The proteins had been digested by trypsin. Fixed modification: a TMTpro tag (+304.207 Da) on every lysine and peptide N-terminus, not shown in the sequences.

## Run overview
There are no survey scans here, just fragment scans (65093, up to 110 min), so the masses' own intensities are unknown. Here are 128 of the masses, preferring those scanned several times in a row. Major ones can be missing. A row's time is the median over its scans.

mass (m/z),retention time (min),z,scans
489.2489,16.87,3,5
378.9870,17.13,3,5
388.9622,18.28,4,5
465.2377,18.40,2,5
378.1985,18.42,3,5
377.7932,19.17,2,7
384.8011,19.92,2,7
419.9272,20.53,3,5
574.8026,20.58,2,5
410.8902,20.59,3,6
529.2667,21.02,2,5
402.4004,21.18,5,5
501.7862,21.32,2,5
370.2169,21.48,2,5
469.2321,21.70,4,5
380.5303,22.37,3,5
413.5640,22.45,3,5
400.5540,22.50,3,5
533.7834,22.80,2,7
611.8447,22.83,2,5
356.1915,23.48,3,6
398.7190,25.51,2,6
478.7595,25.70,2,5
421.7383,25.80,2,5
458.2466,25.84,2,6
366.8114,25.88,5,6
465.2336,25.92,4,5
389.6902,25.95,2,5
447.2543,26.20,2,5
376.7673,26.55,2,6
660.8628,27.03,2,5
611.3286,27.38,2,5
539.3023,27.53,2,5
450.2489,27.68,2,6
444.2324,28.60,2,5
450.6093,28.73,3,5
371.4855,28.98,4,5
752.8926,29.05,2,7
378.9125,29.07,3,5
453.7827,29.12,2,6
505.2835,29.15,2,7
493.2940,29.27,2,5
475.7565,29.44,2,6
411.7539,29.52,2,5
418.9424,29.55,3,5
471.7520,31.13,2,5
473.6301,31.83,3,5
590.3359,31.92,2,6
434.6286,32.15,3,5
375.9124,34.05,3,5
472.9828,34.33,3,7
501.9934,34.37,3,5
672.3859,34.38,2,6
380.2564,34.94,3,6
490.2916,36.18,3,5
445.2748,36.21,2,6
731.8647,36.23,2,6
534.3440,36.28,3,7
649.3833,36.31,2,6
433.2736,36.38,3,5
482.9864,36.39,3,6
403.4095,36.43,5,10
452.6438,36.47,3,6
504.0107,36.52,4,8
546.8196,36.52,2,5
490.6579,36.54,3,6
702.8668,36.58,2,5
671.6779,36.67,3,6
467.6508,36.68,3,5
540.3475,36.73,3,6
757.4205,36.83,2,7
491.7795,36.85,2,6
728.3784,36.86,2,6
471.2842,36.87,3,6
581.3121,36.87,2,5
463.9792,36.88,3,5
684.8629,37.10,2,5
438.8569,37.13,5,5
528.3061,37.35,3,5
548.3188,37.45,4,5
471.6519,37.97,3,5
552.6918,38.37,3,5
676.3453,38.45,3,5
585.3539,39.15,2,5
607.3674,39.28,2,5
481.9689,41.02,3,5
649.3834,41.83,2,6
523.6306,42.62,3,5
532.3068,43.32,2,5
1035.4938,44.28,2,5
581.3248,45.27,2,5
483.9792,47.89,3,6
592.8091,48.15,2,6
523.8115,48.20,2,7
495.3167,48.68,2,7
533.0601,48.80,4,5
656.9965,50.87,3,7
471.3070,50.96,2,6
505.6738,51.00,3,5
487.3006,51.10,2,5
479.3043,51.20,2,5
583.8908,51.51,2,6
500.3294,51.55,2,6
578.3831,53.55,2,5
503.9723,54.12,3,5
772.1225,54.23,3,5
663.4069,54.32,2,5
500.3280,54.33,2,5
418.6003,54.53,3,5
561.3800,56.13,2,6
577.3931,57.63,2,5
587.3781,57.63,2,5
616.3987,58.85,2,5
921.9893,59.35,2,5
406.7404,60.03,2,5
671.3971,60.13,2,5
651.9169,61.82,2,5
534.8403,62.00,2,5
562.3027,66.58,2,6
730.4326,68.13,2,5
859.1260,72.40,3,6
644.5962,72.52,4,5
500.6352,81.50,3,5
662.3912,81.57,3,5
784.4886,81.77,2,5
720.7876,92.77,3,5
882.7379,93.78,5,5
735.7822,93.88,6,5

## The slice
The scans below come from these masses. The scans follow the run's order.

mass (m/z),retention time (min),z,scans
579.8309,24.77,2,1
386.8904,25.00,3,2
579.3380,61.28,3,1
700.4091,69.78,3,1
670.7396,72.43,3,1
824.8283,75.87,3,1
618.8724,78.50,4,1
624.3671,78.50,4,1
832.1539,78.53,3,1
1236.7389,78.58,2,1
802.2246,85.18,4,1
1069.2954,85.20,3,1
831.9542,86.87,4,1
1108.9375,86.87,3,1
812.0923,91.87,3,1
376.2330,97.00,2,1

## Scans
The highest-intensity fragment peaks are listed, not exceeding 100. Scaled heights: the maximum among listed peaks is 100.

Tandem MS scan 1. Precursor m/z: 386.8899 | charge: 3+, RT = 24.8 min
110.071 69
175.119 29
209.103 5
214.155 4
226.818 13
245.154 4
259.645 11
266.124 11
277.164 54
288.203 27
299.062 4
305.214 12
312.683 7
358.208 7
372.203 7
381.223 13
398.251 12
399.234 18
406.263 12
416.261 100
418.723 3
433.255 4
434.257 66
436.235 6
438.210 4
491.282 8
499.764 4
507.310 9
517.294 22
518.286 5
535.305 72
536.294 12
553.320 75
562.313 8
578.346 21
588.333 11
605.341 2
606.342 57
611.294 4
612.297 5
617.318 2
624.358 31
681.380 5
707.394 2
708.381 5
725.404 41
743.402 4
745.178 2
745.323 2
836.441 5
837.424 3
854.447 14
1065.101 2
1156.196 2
Fragment matches:
  175.119 y1
  288.203 y2
  416.261 y3
  553.320 y4
  277.164 y4²⁺
  624.358 y5
  312.683 y5²⁺
  725.404 y6
  434.257 b1
  535.305 b2
  606.342 b3
  743.402 b4
  372.203 b4²⁺
  436.235 b5²⁺
  398.251 y3-H2O
  399.234 y3-NH3
  536.294 y4-NH3
  707.394 y6-H2O
  708.381 y6-NH3
  517.294 b2-H2O
  588.333 b3-H2O
  406.263 a1
  507.310 a2
  578.346 a3
  209.103 int. AH
  266.124 int. HQ
  438.210 int. TAHQ
  110.071 imm. H
  305.214 cleaved tag
Peptide candidates:
#1 ETAHQLR | 99%

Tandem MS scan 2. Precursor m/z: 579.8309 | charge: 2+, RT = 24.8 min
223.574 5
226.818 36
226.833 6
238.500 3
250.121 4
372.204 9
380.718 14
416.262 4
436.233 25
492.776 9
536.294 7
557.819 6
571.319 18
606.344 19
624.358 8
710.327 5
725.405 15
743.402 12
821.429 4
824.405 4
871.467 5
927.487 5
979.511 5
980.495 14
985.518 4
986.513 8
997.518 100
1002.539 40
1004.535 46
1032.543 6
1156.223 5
The same neutral mass as scan 1, in a different charge state and at about the same time. Recurring here: that scan's b3, b4, b4²⁺, b5²⁺, y3, y5 and y6.
Fragment matches:
  416.262 y3
  624.358 y5
  725.405 y6
  606.344 b3
  743.402 b4
  372.204 b4²⁺
  871.467 b5
  436.233 b5²⁺
  492.776 b6²⁺
  536.294 y4-NH3
  571.319 prec-NH3²⁺
Peptide candidates:
#1 ETAHQLR | 99%

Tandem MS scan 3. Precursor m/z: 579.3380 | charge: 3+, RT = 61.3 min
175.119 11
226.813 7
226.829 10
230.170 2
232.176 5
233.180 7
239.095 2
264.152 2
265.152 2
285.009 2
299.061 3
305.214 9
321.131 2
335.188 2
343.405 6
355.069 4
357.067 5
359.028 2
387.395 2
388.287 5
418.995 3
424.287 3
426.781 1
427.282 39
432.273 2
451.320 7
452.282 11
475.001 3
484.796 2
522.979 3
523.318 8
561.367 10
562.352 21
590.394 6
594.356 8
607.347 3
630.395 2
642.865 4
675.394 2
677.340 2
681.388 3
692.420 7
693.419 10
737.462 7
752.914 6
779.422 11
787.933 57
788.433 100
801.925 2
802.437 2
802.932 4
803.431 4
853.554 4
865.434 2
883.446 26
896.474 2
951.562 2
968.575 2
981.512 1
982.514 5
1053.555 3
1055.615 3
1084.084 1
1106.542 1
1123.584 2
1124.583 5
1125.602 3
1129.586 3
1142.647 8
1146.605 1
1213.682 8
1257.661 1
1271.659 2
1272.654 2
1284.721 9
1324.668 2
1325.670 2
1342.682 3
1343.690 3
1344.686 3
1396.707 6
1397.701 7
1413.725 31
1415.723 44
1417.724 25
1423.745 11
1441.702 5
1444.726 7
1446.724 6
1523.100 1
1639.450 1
Fragment matches:
  175.119 y1
  853.554 y4
  427.282 y4²⁺
  968.575 y5
  484.796 y5²⁺
  1055.615 y6
  1142.647 y7
  1213.682 y8
  607.347 y8²⁺
  1284.721 y9
  642.865 y9²⁺
  452.282 b1
  523.318 b2
  594.356 b3
  681.388 b4
  883.446 b6
  982.514 b7
  1129.586 b8
  590.394 y2-NH3
  737.462 y3-NH3
  951.562 y5-NH3
  865.434 b6-H2O
  424.287 a1
  305.214 cleaved tag
Peptide candidates:
#1 FAASSDVFKR | 99%

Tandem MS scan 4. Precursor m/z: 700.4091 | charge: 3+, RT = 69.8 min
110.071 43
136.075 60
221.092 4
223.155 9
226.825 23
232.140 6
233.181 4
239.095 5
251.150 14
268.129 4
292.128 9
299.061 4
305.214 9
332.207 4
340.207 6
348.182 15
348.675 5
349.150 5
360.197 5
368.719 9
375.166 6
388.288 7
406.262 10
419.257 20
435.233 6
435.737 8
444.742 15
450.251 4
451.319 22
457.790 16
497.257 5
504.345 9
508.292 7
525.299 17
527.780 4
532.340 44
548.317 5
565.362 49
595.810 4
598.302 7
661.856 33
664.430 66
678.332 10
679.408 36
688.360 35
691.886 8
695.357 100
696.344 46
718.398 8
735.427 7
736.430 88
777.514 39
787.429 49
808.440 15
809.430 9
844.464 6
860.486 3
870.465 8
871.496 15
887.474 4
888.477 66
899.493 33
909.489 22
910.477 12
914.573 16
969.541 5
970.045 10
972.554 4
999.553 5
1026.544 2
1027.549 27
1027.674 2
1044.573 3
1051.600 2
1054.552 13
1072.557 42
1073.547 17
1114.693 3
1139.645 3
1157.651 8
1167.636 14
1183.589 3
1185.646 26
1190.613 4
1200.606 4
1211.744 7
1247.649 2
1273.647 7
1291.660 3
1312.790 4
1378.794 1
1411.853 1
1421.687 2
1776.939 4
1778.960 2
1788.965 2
Fragment matches:
  451.319 y1
  565.362 y2
  664.430 y3
  777.514 y4
  914.573 y5
  457.790 y5²⁺
  1114.693 y7
  1211.744 y8
  1312.790 y9
  1411.853 y10
  525.299 b2
  688.360 b3
  787.429 b4
  888.477 b5
  1072.557 b7
  1185.646 b8
  661.856 b9²⁺
  718.398 b10²⁺
  860.486 y12-H2O²⁺
  870.465 b5-H2O
  1054.552 b7-H2O
  1167.636 b8-H2O
  1044.573 a7
  1157.651 a8
  223.155 int. IH-CO
  251.150 int. IH
  435.233 int. PSIH
  548.317 int. PSIHL
  110.071 imm. H
  136.075 imm. Y
  305.214 cleaved tag
Peptide candidates:
#1 GYYVTPSIHLVNK | 99%
Likely also present: NIFGYQYTIPTHQGR, charge 3, m/z 700.37; its peaks: y2 232.140, y3 360.197, y4 497.257, b2 532.340, y5 598.302, b3 679.408, y6 695.357, b4 736.430, y7 808.440, b5 899.493, y8 909.489, b6 1027.549, b7 1190.613, y10 1200.606, b8 1291.660

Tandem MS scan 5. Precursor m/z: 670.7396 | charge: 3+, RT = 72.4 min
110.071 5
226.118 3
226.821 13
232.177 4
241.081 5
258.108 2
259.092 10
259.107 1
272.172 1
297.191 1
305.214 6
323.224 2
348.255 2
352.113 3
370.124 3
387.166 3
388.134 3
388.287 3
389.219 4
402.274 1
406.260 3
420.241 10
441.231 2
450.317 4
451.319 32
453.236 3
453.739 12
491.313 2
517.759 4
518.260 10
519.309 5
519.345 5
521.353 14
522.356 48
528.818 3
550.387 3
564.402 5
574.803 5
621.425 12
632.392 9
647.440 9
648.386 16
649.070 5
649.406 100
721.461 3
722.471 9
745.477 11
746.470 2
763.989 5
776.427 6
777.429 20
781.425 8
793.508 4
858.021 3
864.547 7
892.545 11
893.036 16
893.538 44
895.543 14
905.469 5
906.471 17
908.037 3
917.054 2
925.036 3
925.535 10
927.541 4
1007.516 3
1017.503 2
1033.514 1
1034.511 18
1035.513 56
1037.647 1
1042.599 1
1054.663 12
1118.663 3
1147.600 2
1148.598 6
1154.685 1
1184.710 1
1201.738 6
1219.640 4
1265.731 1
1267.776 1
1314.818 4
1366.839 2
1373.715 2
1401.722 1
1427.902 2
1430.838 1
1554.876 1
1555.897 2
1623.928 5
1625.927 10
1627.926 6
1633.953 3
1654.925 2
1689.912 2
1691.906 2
Fragment matches:
  451.319 y1
  550.387 y2
  647.440 y3
  402.274 y4²⁺
  1118.663 y7
  1265.731 y8
  420.241 b1
  519.309 b2
  632.392 b3
  745.477 b4
  892.545 b5
  1054.663 y7-CH4SO
  1201.738 y8-CH4SO
  1314.818 y9-CH4SO
  1427.902 y10-CH4SO
  491.313 a2
  649.406 prec-CH4SO³⁺
  305.214 cleaved tag
Peptide candidates:
#1 DVILFPAM(ox)RPVK | 90%
Likely also present: TLEEEEIAATVAK, charge 3, m/z 671.38; its peaks: b2 519.345, y2 522.356, y3 621.425, b3 648.386, y4 722.471, b4 777.429, y5 793.508, y6 864.547, b5 906.471, b6 1035.513, b7 1148.598, b8 1219.640

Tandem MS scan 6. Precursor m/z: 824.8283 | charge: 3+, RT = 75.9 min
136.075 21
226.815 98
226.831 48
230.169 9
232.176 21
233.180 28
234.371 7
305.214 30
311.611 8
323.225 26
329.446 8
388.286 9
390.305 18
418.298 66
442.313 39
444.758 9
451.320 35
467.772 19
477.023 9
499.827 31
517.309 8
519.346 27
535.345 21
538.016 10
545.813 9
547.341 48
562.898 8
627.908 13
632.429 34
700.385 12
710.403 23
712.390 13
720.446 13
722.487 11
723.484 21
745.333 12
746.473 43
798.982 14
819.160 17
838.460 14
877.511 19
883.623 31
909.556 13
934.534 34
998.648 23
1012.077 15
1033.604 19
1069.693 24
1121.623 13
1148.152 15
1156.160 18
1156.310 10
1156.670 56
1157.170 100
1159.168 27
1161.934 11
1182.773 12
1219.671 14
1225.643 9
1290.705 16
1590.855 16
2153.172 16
Fragment matches:
  451.320 y1
  883.623 y2
  442.313 y2²⁺
  998.648 y3
  499.827 y3²⁺
  1069.693 y4
  535.345 y4²⁺
  1182.773 y5
  720.446 y8²⁺
  418.298 b1
  519.346 b2
  632.429 b3
  746.473 b4
  877.511 b5
  934.534 b6
  1033.604 b7
  1219.671 b9
  1290.705 b10
  390.305 a1
  819.160 prec-NH3³⁺
  305.214 cleaved tag
Peptide candidates:
#1 ITLNMGVGEAIADKK | 99%

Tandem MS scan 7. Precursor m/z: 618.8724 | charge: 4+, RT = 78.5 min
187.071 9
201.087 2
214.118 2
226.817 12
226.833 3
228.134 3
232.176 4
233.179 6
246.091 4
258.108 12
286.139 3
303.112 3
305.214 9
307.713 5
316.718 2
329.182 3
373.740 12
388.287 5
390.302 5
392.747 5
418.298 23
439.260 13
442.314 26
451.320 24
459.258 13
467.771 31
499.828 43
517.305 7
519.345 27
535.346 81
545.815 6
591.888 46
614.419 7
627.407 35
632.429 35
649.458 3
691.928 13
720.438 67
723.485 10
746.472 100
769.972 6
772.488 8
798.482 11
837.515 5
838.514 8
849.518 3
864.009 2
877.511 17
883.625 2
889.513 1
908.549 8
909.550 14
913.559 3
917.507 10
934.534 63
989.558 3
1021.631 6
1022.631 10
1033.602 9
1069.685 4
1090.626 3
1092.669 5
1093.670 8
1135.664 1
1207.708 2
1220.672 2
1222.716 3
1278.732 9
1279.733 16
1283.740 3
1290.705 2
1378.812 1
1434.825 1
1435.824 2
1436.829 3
Same neutral mass as scan 6, at another charge, but 3 min later. The peaks in common include scan 6's b10, y1, y2, y2²⁺, y3²⁺, y4, y4²⁺ and y8²⁺.
Fragment matches:
  451.320 y1
  883.625 y2
  442.314 y2²⁺
  499.828 y3²⁺
  1069.685 y4
  535.346 y4²⁺
  591.888 y5²⁺
  627.407 y6²⁺
  691.928 y7²⁺
  720.438 y8²⁺
  769.972 y9²⁺
  798.482 y10²⁺
  864.009 y11²⁺
  418.298 b1
  519.345 b2
  632.429 b3
  746.472 b4
  877.511 b5
  934.534 b6
  1033.602 b7
  1090.626 b8
  1290.705 b10
  614.419 b3-H2O
  917.507 b6-NH3
  390.302 a1
  849.518 a5
  187.071 int. GE
  201.087 int. EA
  214.118 int. GVG
  228.134 int. LN
  246.091 int. NM
  258.108 int. GEA
  286.139 int. VGE
  303.112 int. NMG
  329.182 int. TLN
  305.214 cleaved tag
Peptide candidates:
#1 ITLNMGVGEAIADKK | 99%

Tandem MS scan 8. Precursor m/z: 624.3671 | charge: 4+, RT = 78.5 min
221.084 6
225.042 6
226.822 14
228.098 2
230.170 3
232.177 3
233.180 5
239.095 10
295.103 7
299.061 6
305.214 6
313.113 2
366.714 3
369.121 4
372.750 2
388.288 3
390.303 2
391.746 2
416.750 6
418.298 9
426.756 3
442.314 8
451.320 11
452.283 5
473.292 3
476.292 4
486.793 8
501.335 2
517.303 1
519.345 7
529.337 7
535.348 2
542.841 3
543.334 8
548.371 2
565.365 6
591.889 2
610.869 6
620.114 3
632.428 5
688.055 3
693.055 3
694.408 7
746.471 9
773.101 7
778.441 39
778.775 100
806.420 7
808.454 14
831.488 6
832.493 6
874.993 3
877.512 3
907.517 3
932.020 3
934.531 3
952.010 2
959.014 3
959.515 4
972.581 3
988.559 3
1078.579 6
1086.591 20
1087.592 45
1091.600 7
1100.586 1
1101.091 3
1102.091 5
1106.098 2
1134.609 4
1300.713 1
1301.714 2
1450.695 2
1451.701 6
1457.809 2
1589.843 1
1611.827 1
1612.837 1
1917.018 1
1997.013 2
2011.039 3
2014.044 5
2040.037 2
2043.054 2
Against scan 6, the neutral mass is about 21.98 Da heavier. Shared peaks include scan 6's b2, b3, b4, b5, b6, y1, y2²⁺ and y4²⁺.
Fragment matches:
  451.320 y1
  442.314 y2²⁺
  535.348 y4²⁺
  591.889 y5²⁺
  874.993 y11²⁺
  932.020 y12²⁺
  988.559 y13²⁺
  693.055 y14³⁺
  418.298 b1
  519.345 b2
  632.428 b3
  746.471 b4
  877.512 b5
  934.531 b6
  1611.827 b13
  694.408 y7-NH3²⁺
  501.335 b2-H2O
  390.303 a1
  620.114 prec-NH3⁴⁺
  305.214 cleaved tag
  1612.837 b13 M+1
Peptide candidates:
#1 ITLNMGVGEAIADKK with a sodium ion in place of a proton (+21.982 Da); the site is not settled | 90%

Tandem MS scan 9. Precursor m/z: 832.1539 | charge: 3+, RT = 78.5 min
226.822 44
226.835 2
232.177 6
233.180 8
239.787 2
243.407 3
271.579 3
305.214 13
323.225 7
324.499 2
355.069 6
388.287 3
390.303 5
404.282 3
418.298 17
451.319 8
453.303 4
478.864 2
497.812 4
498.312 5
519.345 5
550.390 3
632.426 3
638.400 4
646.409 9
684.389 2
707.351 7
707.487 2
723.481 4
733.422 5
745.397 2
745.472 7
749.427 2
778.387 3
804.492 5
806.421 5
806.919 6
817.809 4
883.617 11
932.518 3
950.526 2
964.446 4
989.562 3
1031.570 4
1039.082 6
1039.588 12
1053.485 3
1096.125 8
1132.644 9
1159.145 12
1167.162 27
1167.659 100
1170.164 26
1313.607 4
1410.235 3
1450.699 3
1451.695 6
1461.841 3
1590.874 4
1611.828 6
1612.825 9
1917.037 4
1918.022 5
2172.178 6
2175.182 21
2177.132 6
Fragment matches:
  451.319 y1
  883.617 y2
  638.400 y6²⁺
  1461.841 y8
  1039.082 y14²⁺
  418.298 b1
  519.345 b2
  632.426 b3
  1611.828 b13
  390.303 a1
  305.214 cleaved tag
  1039.588 y14²⁺ M+1
  1612.825 b13 M+1
Peptide candidates:
#1 ITLNMGVGEAIADKK, carrying a sodium ion in place of a proton (+21.982 Da) at an undetermined site | 40%

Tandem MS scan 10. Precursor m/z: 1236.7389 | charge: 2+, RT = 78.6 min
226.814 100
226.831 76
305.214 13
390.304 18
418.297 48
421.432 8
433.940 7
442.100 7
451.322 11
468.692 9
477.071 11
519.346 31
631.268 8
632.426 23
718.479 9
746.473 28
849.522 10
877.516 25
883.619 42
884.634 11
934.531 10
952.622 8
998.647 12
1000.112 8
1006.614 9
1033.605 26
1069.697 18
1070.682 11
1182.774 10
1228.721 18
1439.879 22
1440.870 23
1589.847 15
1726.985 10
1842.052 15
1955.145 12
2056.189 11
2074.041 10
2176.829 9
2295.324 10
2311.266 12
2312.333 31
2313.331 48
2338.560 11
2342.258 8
The same neutral mass as scan 6, at another charge, but 3 min later. Shared peaks include scan 6's b5, b6, b7, y1, y2, y3, y4 and y5.
Fragment matches:
  451.322 y1
  883.619 y2
  998.647 y3
  1069.697 y4
  1182.774 y5
  1439.879 y8
  1726.985 y11
  418.297 b1
  519.346 b2
  632.426 b3
  746.473 b4
  877.516 b5
  934.531 b6
  1033.605 b7
  1589.847 b13
  390.304 a1
  718.479 a4
  849.522 a5
  305.214 cleaved tag
  1440.870 y8 M+1
Peptide candidates:
#1 ITLNMGVGEAIADKK | 99%

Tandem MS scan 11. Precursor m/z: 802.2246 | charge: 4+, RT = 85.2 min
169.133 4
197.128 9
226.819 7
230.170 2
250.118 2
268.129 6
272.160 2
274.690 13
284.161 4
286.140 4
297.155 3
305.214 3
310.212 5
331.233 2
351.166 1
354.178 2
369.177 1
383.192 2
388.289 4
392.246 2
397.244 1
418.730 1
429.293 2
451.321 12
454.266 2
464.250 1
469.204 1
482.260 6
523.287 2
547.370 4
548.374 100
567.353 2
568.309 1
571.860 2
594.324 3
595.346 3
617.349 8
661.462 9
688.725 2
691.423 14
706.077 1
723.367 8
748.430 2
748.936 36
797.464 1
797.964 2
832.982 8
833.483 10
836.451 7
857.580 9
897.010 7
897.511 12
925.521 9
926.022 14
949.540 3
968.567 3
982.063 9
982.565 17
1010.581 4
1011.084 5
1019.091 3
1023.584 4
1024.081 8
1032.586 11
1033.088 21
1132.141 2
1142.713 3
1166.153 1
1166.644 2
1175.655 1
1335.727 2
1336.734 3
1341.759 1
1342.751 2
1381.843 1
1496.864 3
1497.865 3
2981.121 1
Fragment matches:
  451.321 y1
  548.374 y2
  274.690 y2²⁺
  661.462 y3
  331.233 y3²⁺
  857.580 y5
  429.293 y5²⁺
  1142.713 y8
  571.860 y8²⁺
  392.246 b1
  523.287 b2
  594.324 b3
  723.367 b4
  836.451 b5
  949.540 b6
  1381.843 b7
  691.423 b7²⁺
  1496.864 b8
  748.936 b8²⁺
  797.464 b9²⁺
  832.982 b10²⁺
  897.010 b11²⁺
  925.521 b12²⁺
  982.063 b13²⁺
  1032.586 b14²⁺
  1023.584 b14-H2O²⁺
  1024.081 b14-NH3²⁺
  1166.153 b17-H2O²⁺
  1166.644 b17-NH3²⁺
  797.964 prec-NH3⁴⁺
  169.133 int. PV-CO
  197.128 int. PV
  268.129 int. PTS-H2O
  272.160 int. GLT
  284.161 int. SPV
  286.140 int. PTS
  297.155 int. PAQ
  310.212 int. PVI
  354.178 int. PAQG
  383.192 int. PTSP
  397.244 int. SPVI
  482.260 int. PTSPV
  568.309 int. PAQGLT
  595.346 int. PTSPVI
  305.214 cleaved tag
  833.483 b10²⁺ M+1
  897.511 b11²⁺ M+1
  926.022 b12²⁺ M+1
  982.565 b13²⁺ M+1
  1033.088 b14²⁺ M+1
  1497.865 b8 M+1
Peptide candidates:
#1 SMAELLKDPAQGLTPTSPVIPK | 99%

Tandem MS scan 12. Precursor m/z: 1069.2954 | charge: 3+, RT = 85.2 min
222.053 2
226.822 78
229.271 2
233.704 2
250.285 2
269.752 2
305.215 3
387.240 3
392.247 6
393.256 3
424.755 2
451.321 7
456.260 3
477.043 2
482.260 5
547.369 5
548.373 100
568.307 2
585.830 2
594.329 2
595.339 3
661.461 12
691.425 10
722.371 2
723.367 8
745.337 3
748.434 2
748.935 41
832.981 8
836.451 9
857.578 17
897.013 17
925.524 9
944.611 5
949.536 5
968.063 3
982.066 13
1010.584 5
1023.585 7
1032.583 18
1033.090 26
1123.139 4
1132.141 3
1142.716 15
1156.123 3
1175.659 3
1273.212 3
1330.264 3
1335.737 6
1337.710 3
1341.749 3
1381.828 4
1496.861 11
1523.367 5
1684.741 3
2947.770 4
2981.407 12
Same neutral mass as scan 11, in a different charge state and at about the same time. The peaks in common include that scan's b12²⁺, b13²⁺, b14²⁺, y1, y2, y3, y5 and y8.
Fragment matches:
  451.321 y1
  548.373 y2
  661.461 y3
  857.578 y5
  944.611 y6
  1142.716 y8
  392.247 b1
  594.329 b3
  723.367 b4
  836.451 b5
  949.536 b6
  1381.828 b7
  691.425 b7²⁺
  1496.861 b8
  748.935 b8²⁺
  832.981 b10²⁺
  897.013 b11²⁺
  925.524 b12²⁺
  982.066 b13²⁺
  1032.583 b14²⁺
  1273.212 b19²⁺
  1023.585 b14-H2O²⁺
  1123.139 b16-NH3²⁺
  482.260 int. PTSPV
  568.307 int. PAQGLT
  305.215 cleaved tag
  1033.090 b14²⁺ M+1
Peptide candidates:
#1 SMAELLKDPAQGLTPTSPVIPK | 99%

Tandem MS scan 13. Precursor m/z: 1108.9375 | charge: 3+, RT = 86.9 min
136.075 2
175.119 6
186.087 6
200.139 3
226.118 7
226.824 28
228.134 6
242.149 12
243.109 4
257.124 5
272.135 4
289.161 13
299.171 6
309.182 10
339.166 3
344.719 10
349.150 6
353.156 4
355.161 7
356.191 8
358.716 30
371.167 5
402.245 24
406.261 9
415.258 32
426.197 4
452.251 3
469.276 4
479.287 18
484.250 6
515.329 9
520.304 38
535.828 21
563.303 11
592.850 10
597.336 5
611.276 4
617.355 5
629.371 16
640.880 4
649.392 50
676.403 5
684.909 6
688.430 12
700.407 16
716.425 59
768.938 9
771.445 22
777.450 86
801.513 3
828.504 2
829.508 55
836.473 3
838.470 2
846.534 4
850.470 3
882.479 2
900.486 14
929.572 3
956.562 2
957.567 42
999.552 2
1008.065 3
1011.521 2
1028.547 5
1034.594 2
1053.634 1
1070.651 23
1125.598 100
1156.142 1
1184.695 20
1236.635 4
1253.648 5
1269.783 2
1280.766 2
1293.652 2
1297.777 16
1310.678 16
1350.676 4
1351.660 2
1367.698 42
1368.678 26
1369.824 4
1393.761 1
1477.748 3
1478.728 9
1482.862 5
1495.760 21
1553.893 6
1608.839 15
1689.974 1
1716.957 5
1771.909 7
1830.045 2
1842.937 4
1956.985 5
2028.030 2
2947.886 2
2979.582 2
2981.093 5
Fragment matches:
  175.119 y1
  289.161 y2
  402.245 y3
  515.329 y4
  629.371 y5
  700.407 y6
  771.445 y7
  900.486 y8
  1028.547 y9
  1125.598 y10
  563.303 y10²⁺
  1253.648 y11
  1310.678 y12
  1367.698 y13
  1495.760 y14
  1608.839 y15
  1771.909 y16
  1842.937 y17
  1956.985 y18
  2028.030 y19
  406.261 b1
  520.304 b2
  617.355 b3
  716.425 b4
  829.508 b5
  957.567 b6
  1070.651 b7
  1184.695 b8
  1297.777 b9
  1482.862 b11
  1553.893 b12
  1716.957 b13
  1830.045 b14
  272.135 y2-NH3
  882.479 y8-H2O
  1011.521 y9-NH3
  1236.635 y11-NH3
  1293.652 y12-NH3
  1350.676 y13-NH3
  1477.748 y14-H2O
  1478.728 y14-NH3
  1053.634 b7-NH3
  688.430 a4
  801.513 a5
  929.572 a6
  1269.783 a9
  186.087 int. AN
  200.139 int. LN-CO
  226.118 int. QP
  228.134 int. LN
  242.149 int. LQ
  243.109 int. QGG
  257.124 int. ANA
  299.171 int. NLA
  349.150 int. NAY
  355.161 int. PQE
  356.191 int. QLN
  371.167 int. QGGQ
  426.197 int. PQEA
  469.276 int. LQLN
  611.276 int. PQEAAN
  136.075 imm. Y
Peptide candidates:
#1 TNPVLQLNLANAYLQGGQPQEAANILNR | 99%

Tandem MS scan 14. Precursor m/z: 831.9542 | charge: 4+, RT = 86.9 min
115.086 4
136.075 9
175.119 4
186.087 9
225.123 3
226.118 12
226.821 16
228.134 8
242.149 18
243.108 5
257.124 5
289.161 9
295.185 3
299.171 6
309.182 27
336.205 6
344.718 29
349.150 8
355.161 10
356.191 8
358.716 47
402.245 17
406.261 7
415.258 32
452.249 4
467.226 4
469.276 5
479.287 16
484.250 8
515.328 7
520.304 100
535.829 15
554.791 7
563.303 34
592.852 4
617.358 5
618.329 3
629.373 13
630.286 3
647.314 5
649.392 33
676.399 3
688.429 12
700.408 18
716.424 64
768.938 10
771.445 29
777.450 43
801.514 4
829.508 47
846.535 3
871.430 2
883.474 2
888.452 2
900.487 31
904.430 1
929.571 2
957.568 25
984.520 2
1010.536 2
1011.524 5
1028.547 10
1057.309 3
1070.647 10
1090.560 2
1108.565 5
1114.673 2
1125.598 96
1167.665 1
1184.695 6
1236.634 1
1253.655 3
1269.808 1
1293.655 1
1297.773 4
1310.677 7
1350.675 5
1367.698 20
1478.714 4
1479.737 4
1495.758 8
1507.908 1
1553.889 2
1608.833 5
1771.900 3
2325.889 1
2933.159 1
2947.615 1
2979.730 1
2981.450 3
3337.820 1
The same neutral mass as scan 13, at another charge and at about the same time. Shared peaks include that scan's y10, y10²⁺, y11, y12, y13, y14, y15 and y16.
Fragment matches:
  175.119 y1
  289.161 y2
  402.245 y3
  515.328 y4
  629.373 y5
  700.408 y6
  771.445 y7
  900.487 y8
  1028.547 y9
  1125.598 y10
  563.303 y10²⁺
  1253.655 y11
  1310.677 y12
  1367.698 y13
  1495.758 y14
  1608.833 y15
  1771.900 y16
  406.261 b1
  520.304 b2
  617.358 b3
  716.424 b4
  829.508 b5
  957.568 b6
  1070.647 b7
  1184.695 b8
  1297.773 b9
  1553.889 b12
  1010.536 y9-H2O
  1011.524 y9-NH3
  1108.565 y10-NH3
  554.791 y10-NH3²⁺
  1236.634 y11-NH3
  618.329 y11-H2O²⁺
  1293.655 y12-NH3
  1350.675 y13-NH3
  1167.665 b8-NH3
  688.429 a4
  801.514 a5
  929.571 a6
  186.087 int. AN
  226.118 int. QP
  228.134 int. LN
  242.149 int. LQ
  243.108 int. QGG
  257.124 int. ANA
  299.171 int. NLA
  349.150 int. NAY
  355.161 int. PQE
  356.191 int. QLN
  469.276 int. LQLN
  136.075 imm. Y
Peptide candidates:
#1 TNPVLQLNLANAYLQGGQPQEAANILNR | 99%

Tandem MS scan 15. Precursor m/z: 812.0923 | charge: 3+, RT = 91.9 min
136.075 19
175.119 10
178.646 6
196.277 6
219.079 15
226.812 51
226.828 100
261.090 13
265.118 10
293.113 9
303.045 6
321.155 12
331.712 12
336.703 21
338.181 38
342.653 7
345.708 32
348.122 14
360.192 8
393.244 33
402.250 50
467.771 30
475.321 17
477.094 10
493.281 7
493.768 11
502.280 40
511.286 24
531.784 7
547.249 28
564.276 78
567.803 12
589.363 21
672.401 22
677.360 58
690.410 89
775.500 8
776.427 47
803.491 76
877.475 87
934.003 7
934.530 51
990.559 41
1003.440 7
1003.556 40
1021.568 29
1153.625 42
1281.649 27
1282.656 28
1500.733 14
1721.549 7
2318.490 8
Fragment matches:
  175.119 y1
  338.181 y2
  564.276 y4
  677.360 y5
  776.427 y6
  877.475 y7
  990.559 y8
  1153.625 y9
  1282.656 y10
  1500.733 y12
  475.321 b2
  589.363 b3
  690.410 b4
  803.491 b5
  934.530 b6
  1021.568 b7
  1281.649 b9
  321.155 y2-NH3
  547.249 y4-NH3
  672.401 b4-H2O
  1003.556 b7-H2O
  775.500 a5
  219.079 int. MS
  261.090 int. ME
  265.118 int. EY-CO
  293.113 int. EY
  348.122 int. SME
  136.075 imm. Y
Peptide candidates:
#1 GINTLMSMEYLTVIPEYR | 99%

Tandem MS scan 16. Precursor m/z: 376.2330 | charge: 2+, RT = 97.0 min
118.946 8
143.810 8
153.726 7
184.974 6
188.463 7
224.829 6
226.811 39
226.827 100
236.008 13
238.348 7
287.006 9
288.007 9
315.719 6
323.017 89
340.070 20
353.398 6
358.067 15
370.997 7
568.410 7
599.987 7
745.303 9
Fragment matches: none
Peptide candidates: no reliable match

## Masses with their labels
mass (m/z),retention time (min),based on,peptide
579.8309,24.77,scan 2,ETAHQLR
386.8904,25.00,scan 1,ETAHQLR
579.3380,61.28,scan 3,FAASSDVFKR
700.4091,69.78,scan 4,GYYVTPSIHLVNK
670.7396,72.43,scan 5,DVILFPAM(ox)RPVK
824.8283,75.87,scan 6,ITLNMGVGEAIADKK
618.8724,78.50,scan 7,ITLNMGVGEAIADKK
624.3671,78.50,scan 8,"ITLNMGVGEAIADKK plus a sodium ion in place of a proton (+21.982 Da), site not determined"
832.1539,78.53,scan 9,"ITLNMGVGEAIADKK and a sodium ion in place of a proton (+21.982 Da), position not fixed by the fragments (only a guess)"
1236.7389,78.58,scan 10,ITLNMGVGEAIADKK
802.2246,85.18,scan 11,SMAELLKDPAQGLTPTSPVIPK
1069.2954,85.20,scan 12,SMAELLKDPAQGLTPTSPVIPK
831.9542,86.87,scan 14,TNPVLQLNLANAYLQGGQPQEAANILNR
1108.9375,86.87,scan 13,TNPVLQLNLANAYLQGGQPQEAANILNR
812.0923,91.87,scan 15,GINTLMSMEYLTVIPEYR
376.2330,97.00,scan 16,not assigned